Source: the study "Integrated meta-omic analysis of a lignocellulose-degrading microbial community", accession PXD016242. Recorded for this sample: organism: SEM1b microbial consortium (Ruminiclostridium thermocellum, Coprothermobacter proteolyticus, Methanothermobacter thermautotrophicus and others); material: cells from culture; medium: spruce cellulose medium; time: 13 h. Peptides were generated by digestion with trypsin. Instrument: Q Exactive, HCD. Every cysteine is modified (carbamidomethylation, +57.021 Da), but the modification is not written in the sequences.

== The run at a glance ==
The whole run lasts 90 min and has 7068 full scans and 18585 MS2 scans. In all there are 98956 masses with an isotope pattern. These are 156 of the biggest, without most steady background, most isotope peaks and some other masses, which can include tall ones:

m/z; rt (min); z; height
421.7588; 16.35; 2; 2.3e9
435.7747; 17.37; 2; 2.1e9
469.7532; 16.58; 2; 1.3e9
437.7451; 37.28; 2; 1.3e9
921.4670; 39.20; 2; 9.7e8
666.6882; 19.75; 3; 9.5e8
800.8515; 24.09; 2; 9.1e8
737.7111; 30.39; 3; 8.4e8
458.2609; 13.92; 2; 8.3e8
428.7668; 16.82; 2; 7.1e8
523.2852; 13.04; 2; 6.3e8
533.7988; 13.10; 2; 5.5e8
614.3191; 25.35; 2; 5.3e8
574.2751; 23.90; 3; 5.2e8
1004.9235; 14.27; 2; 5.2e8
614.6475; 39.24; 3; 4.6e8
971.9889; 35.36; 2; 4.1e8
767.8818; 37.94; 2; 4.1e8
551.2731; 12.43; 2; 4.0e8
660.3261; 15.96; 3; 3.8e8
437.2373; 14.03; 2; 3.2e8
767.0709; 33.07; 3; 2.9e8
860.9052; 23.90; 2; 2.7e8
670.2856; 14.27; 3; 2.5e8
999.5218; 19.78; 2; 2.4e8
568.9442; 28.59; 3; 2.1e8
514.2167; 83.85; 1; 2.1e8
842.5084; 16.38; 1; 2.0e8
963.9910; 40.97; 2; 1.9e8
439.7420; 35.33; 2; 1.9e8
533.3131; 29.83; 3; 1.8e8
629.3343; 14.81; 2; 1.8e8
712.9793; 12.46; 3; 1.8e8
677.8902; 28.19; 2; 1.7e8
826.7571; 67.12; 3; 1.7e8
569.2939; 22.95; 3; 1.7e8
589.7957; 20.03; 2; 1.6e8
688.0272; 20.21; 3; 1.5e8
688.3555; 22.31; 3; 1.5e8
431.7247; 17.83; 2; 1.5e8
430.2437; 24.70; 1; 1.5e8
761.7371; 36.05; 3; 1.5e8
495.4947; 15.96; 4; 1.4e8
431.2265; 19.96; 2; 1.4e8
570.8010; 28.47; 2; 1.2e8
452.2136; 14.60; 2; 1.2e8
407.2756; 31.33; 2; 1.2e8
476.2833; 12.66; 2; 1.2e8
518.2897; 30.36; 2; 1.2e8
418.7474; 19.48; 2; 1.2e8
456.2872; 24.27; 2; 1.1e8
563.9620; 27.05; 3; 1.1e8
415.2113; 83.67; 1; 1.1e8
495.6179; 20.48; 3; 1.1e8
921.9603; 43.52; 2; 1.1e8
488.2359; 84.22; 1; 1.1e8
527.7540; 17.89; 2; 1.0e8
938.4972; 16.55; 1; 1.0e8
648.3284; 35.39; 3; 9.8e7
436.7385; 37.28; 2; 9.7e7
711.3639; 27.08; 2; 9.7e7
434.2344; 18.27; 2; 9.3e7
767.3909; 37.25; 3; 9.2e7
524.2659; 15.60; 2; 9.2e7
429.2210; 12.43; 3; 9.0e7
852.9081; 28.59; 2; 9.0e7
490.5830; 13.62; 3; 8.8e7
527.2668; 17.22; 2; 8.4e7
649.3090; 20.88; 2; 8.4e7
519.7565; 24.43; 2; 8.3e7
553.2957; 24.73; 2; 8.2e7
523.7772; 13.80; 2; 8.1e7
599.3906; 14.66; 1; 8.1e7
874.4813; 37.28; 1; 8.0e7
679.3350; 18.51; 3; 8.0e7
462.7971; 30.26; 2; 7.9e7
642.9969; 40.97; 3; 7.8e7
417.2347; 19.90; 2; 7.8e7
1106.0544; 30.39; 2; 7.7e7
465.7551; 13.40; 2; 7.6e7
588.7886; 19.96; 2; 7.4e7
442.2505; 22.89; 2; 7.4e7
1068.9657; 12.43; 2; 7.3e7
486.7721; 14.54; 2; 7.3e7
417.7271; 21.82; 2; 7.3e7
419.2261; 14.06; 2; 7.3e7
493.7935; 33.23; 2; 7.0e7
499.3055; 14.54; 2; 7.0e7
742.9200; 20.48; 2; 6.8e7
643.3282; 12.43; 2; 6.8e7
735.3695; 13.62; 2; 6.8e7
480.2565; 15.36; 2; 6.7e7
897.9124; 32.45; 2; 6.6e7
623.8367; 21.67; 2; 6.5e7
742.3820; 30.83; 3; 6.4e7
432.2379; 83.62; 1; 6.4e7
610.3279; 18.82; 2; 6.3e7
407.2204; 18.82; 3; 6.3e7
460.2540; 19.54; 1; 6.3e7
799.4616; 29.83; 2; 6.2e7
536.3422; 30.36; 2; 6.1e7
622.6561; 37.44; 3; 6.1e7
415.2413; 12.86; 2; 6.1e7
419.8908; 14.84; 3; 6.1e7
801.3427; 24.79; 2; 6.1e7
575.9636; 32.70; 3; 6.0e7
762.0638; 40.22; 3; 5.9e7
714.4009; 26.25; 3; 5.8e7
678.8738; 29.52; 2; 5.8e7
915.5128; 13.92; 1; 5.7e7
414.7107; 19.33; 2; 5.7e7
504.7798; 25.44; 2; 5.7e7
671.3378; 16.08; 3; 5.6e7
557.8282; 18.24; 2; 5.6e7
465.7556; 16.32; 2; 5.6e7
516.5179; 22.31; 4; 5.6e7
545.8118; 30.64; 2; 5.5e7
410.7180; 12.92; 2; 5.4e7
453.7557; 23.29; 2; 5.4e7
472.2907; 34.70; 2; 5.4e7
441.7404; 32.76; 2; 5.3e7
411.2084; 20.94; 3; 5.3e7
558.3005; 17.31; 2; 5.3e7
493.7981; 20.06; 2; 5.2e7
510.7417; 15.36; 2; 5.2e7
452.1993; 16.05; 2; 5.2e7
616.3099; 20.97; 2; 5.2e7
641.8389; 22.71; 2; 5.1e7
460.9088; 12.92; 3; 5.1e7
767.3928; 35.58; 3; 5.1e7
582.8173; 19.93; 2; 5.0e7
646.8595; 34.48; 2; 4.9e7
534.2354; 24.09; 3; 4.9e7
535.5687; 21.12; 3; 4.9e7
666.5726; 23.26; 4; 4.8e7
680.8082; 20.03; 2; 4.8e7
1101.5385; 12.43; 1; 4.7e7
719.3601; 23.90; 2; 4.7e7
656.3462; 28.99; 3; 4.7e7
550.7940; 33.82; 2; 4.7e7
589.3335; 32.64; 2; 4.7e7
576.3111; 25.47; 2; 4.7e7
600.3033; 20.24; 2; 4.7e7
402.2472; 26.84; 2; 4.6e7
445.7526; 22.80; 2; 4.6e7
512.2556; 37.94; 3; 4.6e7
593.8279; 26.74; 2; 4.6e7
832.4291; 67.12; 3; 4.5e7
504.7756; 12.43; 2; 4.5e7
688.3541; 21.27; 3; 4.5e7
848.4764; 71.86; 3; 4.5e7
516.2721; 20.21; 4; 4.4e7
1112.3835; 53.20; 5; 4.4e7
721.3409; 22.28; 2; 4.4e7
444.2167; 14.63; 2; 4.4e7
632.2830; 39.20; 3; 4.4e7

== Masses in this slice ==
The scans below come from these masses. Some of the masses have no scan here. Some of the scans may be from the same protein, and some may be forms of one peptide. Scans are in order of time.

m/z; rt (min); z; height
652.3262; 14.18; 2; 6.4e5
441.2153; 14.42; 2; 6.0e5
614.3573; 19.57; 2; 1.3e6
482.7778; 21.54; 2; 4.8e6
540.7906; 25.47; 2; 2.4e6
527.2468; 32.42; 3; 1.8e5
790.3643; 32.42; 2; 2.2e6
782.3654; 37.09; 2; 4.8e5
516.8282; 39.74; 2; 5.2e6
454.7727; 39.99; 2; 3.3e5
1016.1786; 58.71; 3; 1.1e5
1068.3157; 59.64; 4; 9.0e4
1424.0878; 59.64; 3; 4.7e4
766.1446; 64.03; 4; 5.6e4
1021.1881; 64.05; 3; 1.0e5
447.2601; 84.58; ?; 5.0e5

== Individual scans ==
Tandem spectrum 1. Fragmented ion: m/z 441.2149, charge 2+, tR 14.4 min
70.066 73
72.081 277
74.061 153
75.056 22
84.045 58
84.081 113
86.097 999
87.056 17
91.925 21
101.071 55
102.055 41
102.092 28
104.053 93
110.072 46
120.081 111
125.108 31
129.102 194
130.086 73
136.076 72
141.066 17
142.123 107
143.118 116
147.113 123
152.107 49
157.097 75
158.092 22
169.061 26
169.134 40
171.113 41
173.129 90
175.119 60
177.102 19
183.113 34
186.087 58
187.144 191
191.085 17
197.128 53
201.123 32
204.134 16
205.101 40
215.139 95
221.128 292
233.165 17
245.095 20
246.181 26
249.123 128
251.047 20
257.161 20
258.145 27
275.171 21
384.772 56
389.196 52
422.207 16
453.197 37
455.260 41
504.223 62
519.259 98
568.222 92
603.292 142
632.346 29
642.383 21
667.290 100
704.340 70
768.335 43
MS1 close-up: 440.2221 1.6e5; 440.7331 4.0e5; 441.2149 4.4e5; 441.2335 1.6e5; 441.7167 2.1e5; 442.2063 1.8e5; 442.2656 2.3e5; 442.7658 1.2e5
Possible peptides:
#1 LTVDM[Oxidation]MR | 50%
#2 LTVDMM[Oxidation]R | 45%
Protein: TATA-box-binding protein (tbp, O27664, Methanothermobacter thermautotrophicus)
Annotated peaks (best match):
m/z 72.081: imm(V)
m/z 74.061: imm(T)
m/z 86.097: imm(L/I)
m/z 104.053: imm(M)
m/z 158.092: y1-NH3
m/z 175.119: y1
m/z 187.144: a2
m/z 197.128: b2-H2O
m/z 215.139: b2
m/z 389.196: y3-CH4SO
m/z 453.197: y3
m/z 504.223: y4-CH4SO
m/z 568.222: y4
m/z 603.292: y5-CH4SO
m/z 667.290: y5
m/z 704.340: y6-CH4SO
m/z 768.335: y6

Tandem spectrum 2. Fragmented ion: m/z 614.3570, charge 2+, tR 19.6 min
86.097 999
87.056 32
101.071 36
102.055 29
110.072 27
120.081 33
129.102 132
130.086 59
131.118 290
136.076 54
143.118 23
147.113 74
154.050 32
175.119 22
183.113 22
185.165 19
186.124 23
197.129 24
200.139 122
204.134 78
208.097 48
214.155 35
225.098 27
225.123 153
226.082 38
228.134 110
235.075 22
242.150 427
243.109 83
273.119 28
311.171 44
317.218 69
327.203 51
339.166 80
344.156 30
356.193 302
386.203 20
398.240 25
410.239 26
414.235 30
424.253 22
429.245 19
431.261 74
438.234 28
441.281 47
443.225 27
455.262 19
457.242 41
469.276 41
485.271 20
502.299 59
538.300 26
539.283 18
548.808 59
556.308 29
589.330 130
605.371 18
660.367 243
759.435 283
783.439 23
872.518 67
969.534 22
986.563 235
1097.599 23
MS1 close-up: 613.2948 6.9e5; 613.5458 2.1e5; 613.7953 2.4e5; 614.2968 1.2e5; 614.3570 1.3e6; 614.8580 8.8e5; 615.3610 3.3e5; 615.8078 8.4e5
Possible peptides:
#1 IQNIVASANLGK | 99%
Protein: TATA-box-binding protein (tbp, O27664, Methanothermobacter thermautotrophicus)
Annotated peaks:
m/z 86.097: imm(L/I)
m/z 87.056: imm(N)
m/z 101.071: imm(Q)
m/z 129.102: y1-H2O
m/z 130.086: y1-NH3
m/z 147.113: y1
m/z 186.124: y2-H2O
m/z 200.139: internal-NI-CO
m/z 204.134: y2
m/z 214.155: a2
m/z 225.123: b2-NH3
m/z 228.134: internal-NI
m/z 242.150: b2
m/z 243.109: internal-QN
m/z 273.119: internal-SAN
m/z 317.218: y3
m/z 327.203: internal-NIV
m/z 339.166: b3-NH3
m/z 344.156: internal-ASAN
m/z 356.193: b3
m/z 386.203: internal-SANL
m/z 398.240: internal-NIVA
m/z 414.235: y4-NH3
m/z 431.261: y4
m/z 441.281: a4
m/z 455.262: internal-QNIV
m/z 469.276: b4
m/z 485.271: y5-NH3
m/z 502.299: y5
m/z 548.808: y11-H2O²⁺
m/z 589.330: y6
m/z 660.367: y7
m/z 759.435: y8
m/z 872.518: y9
m/z 969.534: y10-NH3
m/z 986.563: y10
m/z 1097.599: y11-NH3

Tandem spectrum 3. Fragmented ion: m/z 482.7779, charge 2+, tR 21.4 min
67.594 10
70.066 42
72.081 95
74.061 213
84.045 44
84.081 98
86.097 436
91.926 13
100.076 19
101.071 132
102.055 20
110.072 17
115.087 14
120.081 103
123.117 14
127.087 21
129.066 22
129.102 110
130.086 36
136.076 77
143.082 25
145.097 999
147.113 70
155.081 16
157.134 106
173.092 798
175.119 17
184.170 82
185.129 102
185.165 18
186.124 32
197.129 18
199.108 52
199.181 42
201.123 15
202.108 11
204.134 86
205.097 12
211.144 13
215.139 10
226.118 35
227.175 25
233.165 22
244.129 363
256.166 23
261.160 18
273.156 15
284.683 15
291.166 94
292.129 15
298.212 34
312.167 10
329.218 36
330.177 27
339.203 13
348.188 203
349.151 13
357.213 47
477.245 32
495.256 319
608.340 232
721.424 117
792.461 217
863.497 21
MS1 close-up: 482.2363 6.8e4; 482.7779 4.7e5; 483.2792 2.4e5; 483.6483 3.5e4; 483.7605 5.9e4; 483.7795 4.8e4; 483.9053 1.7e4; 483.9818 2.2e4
Possible peptides:
#1 TAALIFGSGK | 99%
Protein: TATA-box-binding protein (tbp, O27664, Methanothermobacter thermautotrophicus)
Annotated peaks:
m/z 74.061: a1
m/z 84.081: imm(K-NH3)
m/z 86.097: imm(L/I)
m/z 115.087: internal-AA-CO
m/z 120.081: imm(F)
m/z 129.102: y1-H2O
m/z 130.086: y1-NH3
m/z 143.082: internal-AA
m/z 145.097: a2
m/z 147.113: y1
m/z 155.081: b2-H2O
m/z 157.134: internal-AL-CO
m/z 173.092: b2
m/z 185.129: internal-AL
m/z 186.124: y2-H2O
m/z 199.181: internal-LI-CO
m/z 204.134: y2
m/z 205.097: internal-FG
m/z 226.118: b3-H2O
m/z 227.175: internal-LI
m/z 233.165: internal-IF-CO
m/z 244.129: b3
m/z 256.166: internal-AAL
m/z 261.160: internal-IF
m/z 273.156: y3-H2O
m/z 291.166: y3
m/z 292.129: internal-FGS
m/z 298.212: internal-ALI
m/z 329.218: a4
m/z 330.177: y4-H2O
m/z 339.203: b4-H2O
m/z 348.188: y4
m/z 349.151: internal-FGSG
m/z 357.213: b4
m/z 477.245: y5-H2O
m/z 495.256: y5
m/z 608.340: y6
m/z 721.424: y7
m/z 792.461: y8
m/z 863.497: y9

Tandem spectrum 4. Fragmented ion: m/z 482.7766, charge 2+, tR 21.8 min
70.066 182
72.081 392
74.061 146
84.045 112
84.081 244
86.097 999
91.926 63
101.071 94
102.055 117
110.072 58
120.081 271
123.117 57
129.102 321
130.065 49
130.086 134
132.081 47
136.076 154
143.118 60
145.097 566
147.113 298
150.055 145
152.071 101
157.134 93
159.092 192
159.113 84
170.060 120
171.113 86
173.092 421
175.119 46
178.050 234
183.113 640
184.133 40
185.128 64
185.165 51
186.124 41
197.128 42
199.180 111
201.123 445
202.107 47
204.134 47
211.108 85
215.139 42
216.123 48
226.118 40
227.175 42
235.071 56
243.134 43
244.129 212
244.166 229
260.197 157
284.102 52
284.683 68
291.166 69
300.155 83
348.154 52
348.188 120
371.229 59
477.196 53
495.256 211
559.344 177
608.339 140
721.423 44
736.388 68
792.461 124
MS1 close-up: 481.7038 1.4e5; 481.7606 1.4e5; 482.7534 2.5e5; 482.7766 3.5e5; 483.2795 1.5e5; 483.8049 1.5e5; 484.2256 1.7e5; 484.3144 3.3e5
Same precursor as scan 3 and at about the same time. Shared peaks include scan 3's y1, y2, y3, y4, y5, y6, y7 and y8.
Possible peptides:
#1 TAALIFGSGK | 99%
Protein: TATA-box-binding protein (tbp, O27664, Methanothermobacter thermautotrophicus)
Annotated peaks:
m/z 74.061: a1
m/z 84.081: imm(K-NH3)
m/z 86.097: imm(L/I)
m/z 120.081: imm(F)
m/z 129.102: y1-H2O
m/z 130.086: y1-NH3
m/z 145.097: a2
m/z 147.113: y1
m/z 173.092: b2
m/z 186.124: y2-H2O
m/z 204.134: y2
m/z 226.118: b3-H2O
m/z 244.129: b3
m/z 291.166: y3
m/z 348.188: y4
m/z 495.256: y5
m/z 608.339: y6
m/z 721.423: y7
m/z 792.461: y8

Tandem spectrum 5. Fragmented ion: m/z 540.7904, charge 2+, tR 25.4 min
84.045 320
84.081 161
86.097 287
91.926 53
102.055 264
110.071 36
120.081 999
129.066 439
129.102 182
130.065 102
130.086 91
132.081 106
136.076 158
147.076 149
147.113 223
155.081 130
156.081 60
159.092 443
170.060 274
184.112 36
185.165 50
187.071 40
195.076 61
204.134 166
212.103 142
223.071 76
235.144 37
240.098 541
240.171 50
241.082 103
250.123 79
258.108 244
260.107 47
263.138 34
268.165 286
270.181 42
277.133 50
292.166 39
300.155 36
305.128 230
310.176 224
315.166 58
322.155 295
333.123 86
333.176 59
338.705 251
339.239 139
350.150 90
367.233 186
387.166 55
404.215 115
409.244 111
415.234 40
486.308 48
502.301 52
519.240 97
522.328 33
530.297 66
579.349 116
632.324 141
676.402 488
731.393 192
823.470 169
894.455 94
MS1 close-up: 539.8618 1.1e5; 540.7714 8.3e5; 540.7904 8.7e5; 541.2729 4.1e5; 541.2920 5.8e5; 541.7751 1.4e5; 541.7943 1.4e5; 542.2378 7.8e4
Possible peptides:
#1 EQFPGLVYK | 99%
Protein: TATA-box-binding protein (tbp, O27664, Methanothermobacter thermautotrophicus)
Annotated peaks:
m/z 84.045: imm(E-H2O)
m/z 84.081: imm(K-NH3)
m/z 86.097: imm(L/I)
m/z 102.055: a1
m/z 120.081: imm(F)
m/z 129.102: y1-H2O
m/z 130.086: y1-NH3
m/z 136.076: imm(Y)
m/z 147.113: y1
m/z 155.081: internal-PG
m/z 235.144: internal-VY-CO
m/z 240.098: b2-H2O
m/z 241.082: b2-NH3
m/z 258.108: b2
m/z 263.138: internal-VY
m/z 268.165: internal-PGL
m/z 270.181: internal-GLV
m/z 292.166: y2-H2O
m/z 310.176: y2
m/z 338.705: y6²⁺
m/z 367.233: internal-PGLV
m/z 387.166: b3-H2O
m/z 409.244: y3
m/z 415.234: internal-FPGL
m/z 522.328: y4
m/z 530.297: internal-PGLVY
m/z 579.349: y5
m/z 676.402: y6
m/z 823.470: y7
Probable co-eluting peptide: WYVIDAEGK/2 at m/z 540.77, with y2 204.134, y3 333.176, b2 350.150, y4 404.215, y5 519.240, y6 632.324, y7 731.393, y8 894.455

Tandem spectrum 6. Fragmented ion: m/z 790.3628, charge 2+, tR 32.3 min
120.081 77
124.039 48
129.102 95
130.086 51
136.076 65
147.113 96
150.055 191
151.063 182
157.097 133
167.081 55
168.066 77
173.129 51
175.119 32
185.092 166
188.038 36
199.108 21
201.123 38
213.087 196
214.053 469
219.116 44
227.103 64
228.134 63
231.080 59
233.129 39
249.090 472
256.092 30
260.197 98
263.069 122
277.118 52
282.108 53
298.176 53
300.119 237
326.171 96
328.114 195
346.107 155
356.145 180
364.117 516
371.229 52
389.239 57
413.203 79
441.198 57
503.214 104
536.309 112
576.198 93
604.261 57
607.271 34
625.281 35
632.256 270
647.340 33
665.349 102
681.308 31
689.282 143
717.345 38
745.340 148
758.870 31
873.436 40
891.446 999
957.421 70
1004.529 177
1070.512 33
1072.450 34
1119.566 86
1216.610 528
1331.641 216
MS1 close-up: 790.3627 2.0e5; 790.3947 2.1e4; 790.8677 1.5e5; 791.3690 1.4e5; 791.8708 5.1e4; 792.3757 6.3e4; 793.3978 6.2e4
Possible peptides:
#1 TM[Oxidation]DPDIPEEFEIK | 99%
Protein: TATA-box-binding protein (tbp, O27664, Methanothermobacter thermautotrophicus)
Annotated peaks:
m/z 120.081: imm(F)
m/z 129.102: y1-H2O
m/z 130.086: y1-NH3
m/z 147.113: y1
m/z 185.092: b2-CH4SO
m/z 199.108: internal-PE-CO
m/z 213.087: internal-DP
m/z 227.103: internal-PE
m/z 231.080: b2-H2O
m/z 249.090: b2
m/z 260.197: y2
m/z 263.069: internal-M[Oxidation]D
m/z 277.118: internal-EF
m/z 300.119: b3-CH4SO
m/z 326.171: internal-PDI
m/z 328.114: internal-DPD
m/z 346.107: b3-H2O
m/z 356.145: internal-PEE
m/z 364.117: b3
m/z 371.229: y3-H2O
m/z 389.239: y3
m/z 441.198: internal-DPDI
m/z 503.214: internal-PEEF
m/z 536.309: y4
m/z 576.198: b5
m/z 625.281: b6-CH4SO
m/z 632.256: internal-PEEFE
m/z 647.340: y5-H2O
m/z 665.349: y5
m/z 681.308: internal-PDIPEE
m/z 689.282: b6
m/z 745.340: internal-PEEFEI
m/z 873.436: y7-H2O
m/z 891.446: y7
m/z 1004.529: y8
m/z 1119.566: y9
m/z 1216.610: y10
m/z 1331.641: y11

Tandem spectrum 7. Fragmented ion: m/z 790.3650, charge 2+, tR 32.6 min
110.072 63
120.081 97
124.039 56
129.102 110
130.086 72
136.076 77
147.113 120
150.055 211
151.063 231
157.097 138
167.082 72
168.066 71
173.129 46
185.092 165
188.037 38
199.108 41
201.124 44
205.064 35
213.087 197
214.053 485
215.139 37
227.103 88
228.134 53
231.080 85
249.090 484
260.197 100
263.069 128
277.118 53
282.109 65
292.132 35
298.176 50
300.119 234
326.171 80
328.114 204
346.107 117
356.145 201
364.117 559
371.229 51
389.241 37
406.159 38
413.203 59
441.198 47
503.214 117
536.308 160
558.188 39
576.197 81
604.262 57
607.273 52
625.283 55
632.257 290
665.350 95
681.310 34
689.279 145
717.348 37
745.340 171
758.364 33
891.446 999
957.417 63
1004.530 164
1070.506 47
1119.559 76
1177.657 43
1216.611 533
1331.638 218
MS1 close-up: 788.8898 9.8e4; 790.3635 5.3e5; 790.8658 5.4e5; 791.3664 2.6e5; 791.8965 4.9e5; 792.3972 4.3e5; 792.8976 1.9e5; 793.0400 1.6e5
The same precursor as scan 6 and at about the same time. The peaks in common include that scan's y3, y4, y5, y7, y8, y9, y10 and y11.
Possible peptides:
#1 TM[Oxidation]DPDIPEEFEIK | 99%
Protein: TATA-box-binding protein (tbp, O27664, Methanothermobacter thermautotrophicus)
Annotated peaks:
m/z 120.081: imm(F)
m/z 129.102: y1-H2O
m/z 130.086: y1-NH3
m/z 147.113: y1
m/z 185.092: b2-CH4SO
m/z 199.108: internal-PE-CO
m/z 213.087: internal-DP
m/z 227.103: internal-PE
m/z 231.080: b2-H2O
m/z 249.090: b2
m/z 260.197: y2
m/z 263.069: internal-M[Oxidation]D
m/z 277.118: internal-EF
m/z 300.119: b3-CH4SO
m/z 326.171: internal-PDI
m/z 328.114: internal-DPD
m/z 346.107: b3-H2O
m/z 356.145: internal-PEE
m/z 364.117: b3
m/z 371.229: y3-H2O
m/z 389.241: y3
m/z 406.159: internal-EEF
m/z 441.198: internal-DPDI
m/z 503.214: internal-PEEF
m/z 536.308: y4
m/z 558.188: b5-H2O
m/z 576.197: b5
m/z 625.283: b6-CH4SO
m/z 632.257: internal-PEEFE
m/z 665.350: y5
m/z 681.310: internal-PDIPEE
m/z 689.279: b6
m/z 745.340: internal-PEEFEI
m/z 758.364: prec-CH4SO²⁺
m/z 891.446: y7
m/z 1004.530: y8
m/z 1119.559: y9
m/z 1216.611: y10
m/z 1331.638: y11

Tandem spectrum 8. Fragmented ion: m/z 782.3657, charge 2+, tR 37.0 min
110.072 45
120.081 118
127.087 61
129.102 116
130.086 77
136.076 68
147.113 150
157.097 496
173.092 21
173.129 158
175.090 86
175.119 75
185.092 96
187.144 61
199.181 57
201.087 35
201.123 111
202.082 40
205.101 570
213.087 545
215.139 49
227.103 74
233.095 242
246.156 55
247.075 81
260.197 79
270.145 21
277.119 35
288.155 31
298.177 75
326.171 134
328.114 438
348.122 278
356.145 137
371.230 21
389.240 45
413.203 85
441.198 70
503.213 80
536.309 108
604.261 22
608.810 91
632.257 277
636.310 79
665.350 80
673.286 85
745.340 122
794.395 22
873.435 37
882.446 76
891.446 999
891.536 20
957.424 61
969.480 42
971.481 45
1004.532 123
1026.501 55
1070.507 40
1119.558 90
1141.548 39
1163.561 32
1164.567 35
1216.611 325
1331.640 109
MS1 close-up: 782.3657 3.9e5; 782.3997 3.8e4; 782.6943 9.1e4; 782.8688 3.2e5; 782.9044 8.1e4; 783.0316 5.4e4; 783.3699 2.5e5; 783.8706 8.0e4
Against scan 6, this peptide measures about 15.99 Da lighter. The peaks in common include scan 6's y3, y4, y5, y7, y8, y9, y10 and y11. Shifted by that mass: scan 6's b2 to 233.095, b3 to 348.122, b6 to 673.286.
Possible peptides:
#1 TMDPDIPEEFEIK | 99%
Protein: TATA-box-binding protein (tbp, O27664, Methanothermobacter thermautotrophicus)
Annotated peaks:
m/z 120.081: imm(F)
m/z 129.102: y1-H2O
m/z 130.086: y1-NH3
m/z 147.113: y1
m/z 185.092: internal-DP-CO
m/z 205.101: a2
m/z 213.087: internal-DP
m/z 227.103: internal-PE
m/z 233.095: b2
m/z 247.075: internal-MD
m/z 260.197: y2
m/z 277.119: internal-EF
m/z 326.171: internal-PDI
m/z 328.114: internal-DPD
m/z 348.122: b3
m/z 356.145: internal-PEE
m/z 371.230: y3-H2O
m/z 389.240: y3
m/z 441.198: internal-DPDI
m/z 503.213: internal-PEEF
m/z 536.309: y4
m/z 608.810: y10²⁺
m/z 632.257: internal-PEEFE
m/z 665.350: y5
m/z 673.286: b6
m/z 745.340: internal-PEEFEI
m/z 794.395: y6
m/z 873.435: y7-H2O
m/z 891.446: y7
m/z 1004.532: y8
m/z 1119.558: y9
m/z 1216.611: y10
m/z 1331.640: y11

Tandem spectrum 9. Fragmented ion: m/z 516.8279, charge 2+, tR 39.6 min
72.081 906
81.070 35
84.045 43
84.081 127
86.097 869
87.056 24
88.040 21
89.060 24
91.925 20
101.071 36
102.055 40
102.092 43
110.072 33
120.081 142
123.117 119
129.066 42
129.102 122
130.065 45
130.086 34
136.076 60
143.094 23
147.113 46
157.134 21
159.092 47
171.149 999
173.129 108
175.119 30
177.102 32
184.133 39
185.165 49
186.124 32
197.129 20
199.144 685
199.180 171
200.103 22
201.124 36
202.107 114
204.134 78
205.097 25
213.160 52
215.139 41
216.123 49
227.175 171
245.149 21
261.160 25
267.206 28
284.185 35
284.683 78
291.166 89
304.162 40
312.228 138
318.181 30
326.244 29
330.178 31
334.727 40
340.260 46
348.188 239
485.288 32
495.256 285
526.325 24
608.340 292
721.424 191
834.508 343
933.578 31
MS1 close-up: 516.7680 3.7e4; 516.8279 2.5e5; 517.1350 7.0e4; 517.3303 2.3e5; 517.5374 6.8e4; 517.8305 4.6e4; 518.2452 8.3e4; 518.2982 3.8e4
Possible peptides:
#1 VVLLLFGSGK | 99%
Protein: TATA-box-binding protein (tbp, O27664, Methanothermobacter thermautotrophicus)
Annotated peaks:
m/z 72.081: imm(V)
m/z 84.081: imm(K-NH3)
m/z 86.097: imm(L/I)
m/z 120.081: imm(F)
m/z 129.102: y1-H2O
m/z 130.086: y1-NH3
m/z 147.113: y1
m/z 171.149: a2
m/z 177.102: internal-FG-CO
m/z 185.165: internal-VL-CO
m/z 186.124: y2-H2O
m/z 199.144: b2
m/z 199.180: internal-LL-CO
m/z 204.134: y2
m/z 205.097: internal-FG
m/z 213.160: internal-VL
m/z 227.175: internal-LL
m/z 261.160: internal-LF
m/z 291.166: y3
m/z 312.228: b3
m/z 318.181: internal-LFG
m/z 326.244: internal-VLL
m/z 330.178: y4-H2O
m/z 340.260: internal-LLL
m/z 348.188: y4
m/z 495.256: y5
m/z 608.340: y6
m/z 721.424: y7
m/z 834.508: y8
m/z 933.578: y9

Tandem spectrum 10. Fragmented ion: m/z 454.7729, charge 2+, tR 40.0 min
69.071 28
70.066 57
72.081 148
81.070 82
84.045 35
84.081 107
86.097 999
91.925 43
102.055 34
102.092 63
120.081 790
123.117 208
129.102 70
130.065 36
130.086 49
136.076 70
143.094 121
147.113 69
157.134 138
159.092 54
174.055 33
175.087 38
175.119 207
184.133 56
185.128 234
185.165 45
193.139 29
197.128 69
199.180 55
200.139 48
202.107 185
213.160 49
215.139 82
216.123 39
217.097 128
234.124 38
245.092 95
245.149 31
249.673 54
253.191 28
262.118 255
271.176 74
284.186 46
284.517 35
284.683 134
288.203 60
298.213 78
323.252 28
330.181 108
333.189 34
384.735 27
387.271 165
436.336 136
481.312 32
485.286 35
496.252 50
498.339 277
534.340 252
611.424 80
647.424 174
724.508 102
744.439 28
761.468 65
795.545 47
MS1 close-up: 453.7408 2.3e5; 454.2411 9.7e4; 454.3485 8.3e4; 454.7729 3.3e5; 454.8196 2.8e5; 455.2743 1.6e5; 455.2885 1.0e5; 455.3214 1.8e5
Possible peptides:
#1 FNIFVLR | 99%
Protein: DUF975 family protein (Cthe_3044, A3DJW1, Acetivibrio thermocellus)
Annotated peaks:
m/z 72.081: imm(V)
m/z 86.097: imm(L/I)
m/z 120.081: imm(F)
m/z 175.119: y1
m/z 185.165: internal-VL-CO
m/z 213.160: internal-VL
m/z 234.124: a2
m/z 245.092: b2-NH3
m/z 262.118: b2
m/z 271.176: y2-NH3
m/z 288.203: y2
m/z 387.271: y3
m/z 534.340: y4
m/z 647.424: y5
m/z 744.439: y6-NH3
m/z 761.468: y6

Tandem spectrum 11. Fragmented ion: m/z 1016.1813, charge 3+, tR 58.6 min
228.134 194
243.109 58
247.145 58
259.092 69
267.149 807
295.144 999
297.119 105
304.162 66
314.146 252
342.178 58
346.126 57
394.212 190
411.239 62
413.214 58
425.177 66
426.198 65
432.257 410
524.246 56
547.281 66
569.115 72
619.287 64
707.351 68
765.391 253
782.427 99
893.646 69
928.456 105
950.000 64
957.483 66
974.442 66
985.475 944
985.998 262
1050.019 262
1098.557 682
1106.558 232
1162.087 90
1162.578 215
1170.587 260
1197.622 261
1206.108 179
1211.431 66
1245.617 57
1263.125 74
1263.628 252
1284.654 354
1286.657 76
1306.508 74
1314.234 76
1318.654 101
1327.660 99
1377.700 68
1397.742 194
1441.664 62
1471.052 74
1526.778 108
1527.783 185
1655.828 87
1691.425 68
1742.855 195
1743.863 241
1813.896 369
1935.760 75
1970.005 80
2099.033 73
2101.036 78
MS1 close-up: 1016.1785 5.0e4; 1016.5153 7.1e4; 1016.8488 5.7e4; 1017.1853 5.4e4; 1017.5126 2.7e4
Possible peptides:
#1 FFVQNAQLEGVASEELSVLGYAFDKER | 99%
Protein: DUF975 family protein (Cthe_3044, A3DJW1, Acetivibrio thermocellus)
Annotated peaks:
m/z 228.134: internal-VQ
m/z 243.109: internal-QN
m/z 247.145: internal-FV
m/z 259.092: internal-EE
m/z 267.149: a2
m/z 295.144: b2
m/z 304.162: y2
m/z 314.146: internal-QNA
m/z 342.178: internal-VQN
m/z 346.126: internal-SEE
m/z 394.212: b3
m/z 413.214: internal-VQNA
m/z 432.257: y3
m/z 547.281: y4
m/z 619.287: b5-NH3
m/z 707.351: b6
m/z 765.391: y6
m/z 928.456: y7
m/z 985.475: y8
m/z 1050.019: y19²⁺
m/z 1098.557: y9
m/z 1106.558: y20²⁺
m/z 1162.087: y21-NH3²⁺
m/z 1162.578: y21-NH3²⁺ iso1
m/z 1170.587: y21²⁺
m/z 1197.622: y10
m/z 1206.108: y22²⁺
m/z 1263.125: y23²⁺
m/z 1284.654: y11
m/z 1286.657: b12-H2O
m/z 1318.654: y24-NH3²⁺
m/z 1397.742: y12
m/z 1526.778: y13
m/z 1527.783: y13 iso1
m/z 1655.828: y14
m/z 1742.855: y15
m/z 1743.863: y15 iso1
m/z 1813.896: y16
m/z 1970.005: y18
m/z 2099.033: y19
m/z 2101.036: b20-H2O

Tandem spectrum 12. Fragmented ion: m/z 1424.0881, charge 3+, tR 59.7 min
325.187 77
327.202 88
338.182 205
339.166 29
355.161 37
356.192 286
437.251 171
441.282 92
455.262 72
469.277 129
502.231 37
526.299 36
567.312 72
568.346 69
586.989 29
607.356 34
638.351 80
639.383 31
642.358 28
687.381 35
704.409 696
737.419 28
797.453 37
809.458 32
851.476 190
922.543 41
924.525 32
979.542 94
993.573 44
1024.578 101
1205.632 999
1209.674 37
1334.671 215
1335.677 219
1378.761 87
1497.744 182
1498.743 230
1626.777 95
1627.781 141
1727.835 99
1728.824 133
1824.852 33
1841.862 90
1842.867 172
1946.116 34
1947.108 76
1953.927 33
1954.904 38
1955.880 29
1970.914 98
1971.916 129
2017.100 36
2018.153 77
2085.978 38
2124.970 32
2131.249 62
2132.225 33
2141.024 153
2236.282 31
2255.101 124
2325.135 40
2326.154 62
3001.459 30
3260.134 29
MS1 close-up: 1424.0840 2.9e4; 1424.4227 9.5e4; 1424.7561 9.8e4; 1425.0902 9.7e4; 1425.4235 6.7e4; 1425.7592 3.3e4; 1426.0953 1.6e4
Possible peptides:
#1 IQNIVASANLGKPLNLEAVALGLENTEYEPEQFPGLVYR | 99%
Protein: TATA-box-binding protein (tbp, O27664, Methanothermobacter thermautotrophicus)
Annotated peaks:
m/z 325.187: internal-PLN
m/z 327.202: internal-NIV
m/z 338.182: y2
m/z 339.166: b3-NH3
m/z 355.161: internal-PEQ
m/z 356.192: b3
m/z 437.251: y3
m/z 441.282: a4
m/z 455.262: internal-QNIV
m/z 469.277: b4
m/z 502.231: internal-PEQF
m/z 567.312: internal-PLNLE
m/z 568.346: b5
m/z 607.356: y5
m/z 638.351: internal-PLNLEA
m/z 639.383: b6
m/z 687.381: y6-NH3
m/z 704.409: y6
m/z 797.453: b8
m/z 851.476: y7
m/z 979.542: y8
m/z 1024.578: b10
m/z 1205.632: y10
m/z 1334.671: y11
m/z 1335.677: y11 iso1
m/z 1497.744: y12
m/z 1498.743: y12 iso1
m/z 1626.777: y13
m/z 1627.781: y13 iso1
m/z 1727.835: y14
m/z 1728.824: y14 iso1
m/z 1824.852: y15-NH3
m/z 1841.862: y15
m/z 1842.867: y15 iso1
m/z 1946.116: b19
m/z 1947.108: b19 iso1
m/z 1970.914: y16
m/z 1971.916: y16 iso1
m/z 2141.024: y18
m/z 2325.135: y20
m/z 2326.154: y20 iso1

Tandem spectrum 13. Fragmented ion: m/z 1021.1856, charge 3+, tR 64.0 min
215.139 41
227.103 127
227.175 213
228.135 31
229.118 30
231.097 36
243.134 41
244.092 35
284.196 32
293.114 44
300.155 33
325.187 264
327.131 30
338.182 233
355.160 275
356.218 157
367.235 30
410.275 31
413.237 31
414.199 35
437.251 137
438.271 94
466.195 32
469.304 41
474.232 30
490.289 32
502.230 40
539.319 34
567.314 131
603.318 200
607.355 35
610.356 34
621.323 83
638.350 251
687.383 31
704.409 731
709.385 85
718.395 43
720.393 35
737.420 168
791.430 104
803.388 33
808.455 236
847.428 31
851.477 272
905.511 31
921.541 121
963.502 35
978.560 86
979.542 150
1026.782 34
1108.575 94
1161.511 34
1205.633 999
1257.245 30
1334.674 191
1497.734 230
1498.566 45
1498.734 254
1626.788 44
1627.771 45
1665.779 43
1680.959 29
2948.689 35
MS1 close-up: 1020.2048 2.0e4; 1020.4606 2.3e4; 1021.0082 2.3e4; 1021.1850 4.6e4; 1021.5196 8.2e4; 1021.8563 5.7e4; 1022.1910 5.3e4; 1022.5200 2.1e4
Compared with scan 12, this peptide measures about 1208.71 Da lighter. Recurring here: that scan's y5, y6, y7, y8, y10, y11, y12 and y13. Moved by the same mass: scan 12's b19 to 737.420 (b7 here).
Possible peptides:
#1 PLNLEAVALGLENTEYEPEQFPGLVYR | 99%
Protein: TATA-box-binding protein (tbp, O27664, Methanothermobacter thermautotrophicus)
Annotated peaks:
m/z 215.139: internal-LE-CO
m/z 227.103: internal-EP
m/z 228.135: internal-LN
m/z 231.097: internal-TE
m/z 243.134: internal-LE
m/z 244.092: internal-EN
m/z 284.196: internal-VAL
m/z 293.114: internal-EY
m/z 300.155: internal-EAV
m/z 325.187: b3
m/z 338.182: y2
m/z 355.160: internal-PEQ
m/z 367.235: internal-PGLV
m/z 410.275: a4
m/z 413.237: internal-LEAV
m/z 414.199: internal-GLEN
m/z 437.251: y3
m/z 438.271: b4
m/z 502.230: internal-PEQF
m/z 539.319: a5
m/z 567.314: b5
m/z 603.318: y10²⁺
m/z 607.355: y5
m/z 610.356: a6
m/z 621.323: b6-NH3
m/z 638.350: b6
m/z 687.383: y6-NH3
m/z 704.409: y6
m/z 720.393: b7-NH3
m/z 737.420: b7
m/z 791.430: b8-NH3
m/z 808.455: b8
m/z 851.477: y7
m/z 921.541: b9
m/z 978.560: b10
m/z 979.542: y8
m/z 1108.575: y9
m/z 1205.633: y10
m/z 1334.674: y11
m/z 1497.734: y12
m/z 1498.734: y12 iso1
m/z 1626.788: y13

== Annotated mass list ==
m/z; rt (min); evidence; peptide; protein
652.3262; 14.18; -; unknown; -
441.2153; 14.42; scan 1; LTVDM[Oxidation]MR (site uncertain); tbp
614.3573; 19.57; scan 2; IQNIVASANLGK; tbp
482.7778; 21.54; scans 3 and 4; TAALIFGSGK; tbp
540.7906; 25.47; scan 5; EQFPGLVYK; tbp
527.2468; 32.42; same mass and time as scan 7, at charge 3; TM[Oxidation]DPDIPEEFEIK; tbp
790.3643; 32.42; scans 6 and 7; TM[Oxidation]DPDIPEEFEIK; tbp
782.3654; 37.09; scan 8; TMDPDIPEEFEIK; tbp
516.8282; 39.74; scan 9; VVLLLFGSGK; tbp
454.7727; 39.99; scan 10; FNIFVLR; DUF975 family protein (A3DJW1)
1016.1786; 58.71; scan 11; FFVQNAQLEGVASEELSVLGYAFDKER; DUF975 family protein (A3DJW1)
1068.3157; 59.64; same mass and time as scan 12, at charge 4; IQNIVASANLGKPLNLEAVALGLENTEYEPEQFPGLVYR; tbp
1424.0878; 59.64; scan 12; IQNIVASANLGKPLNLEAVALGLENTEYEPEQFPGLVYR; tbp
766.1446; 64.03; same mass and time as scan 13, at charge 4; PLNLEAVALGLENTEYEPEQFPGLVYR; tbp
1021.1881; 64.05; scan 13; PLNLEAVALGLENTEYEPEQFPGLVYR; tbp
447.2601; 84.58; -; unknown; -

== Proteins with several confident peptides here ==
- Scans 1, 2, 3, 4, 5, 6, 7, 8, 9, 12 and 13: 8 peptides of TATA-box-binding protein (tbp, O27664, Methanothermobacter thermautotrophicus). These scans cover residues 38-46, 52-61, 79-137 and 143-152 of its 181 residues.
- Scans 10 and 11: 2 peptides of DUF975 family protein (Cthe_3044, A3DJW1, Acetivibrio thermocellus). These scans cover residues 88-114 and 178-184 of its 249 residues.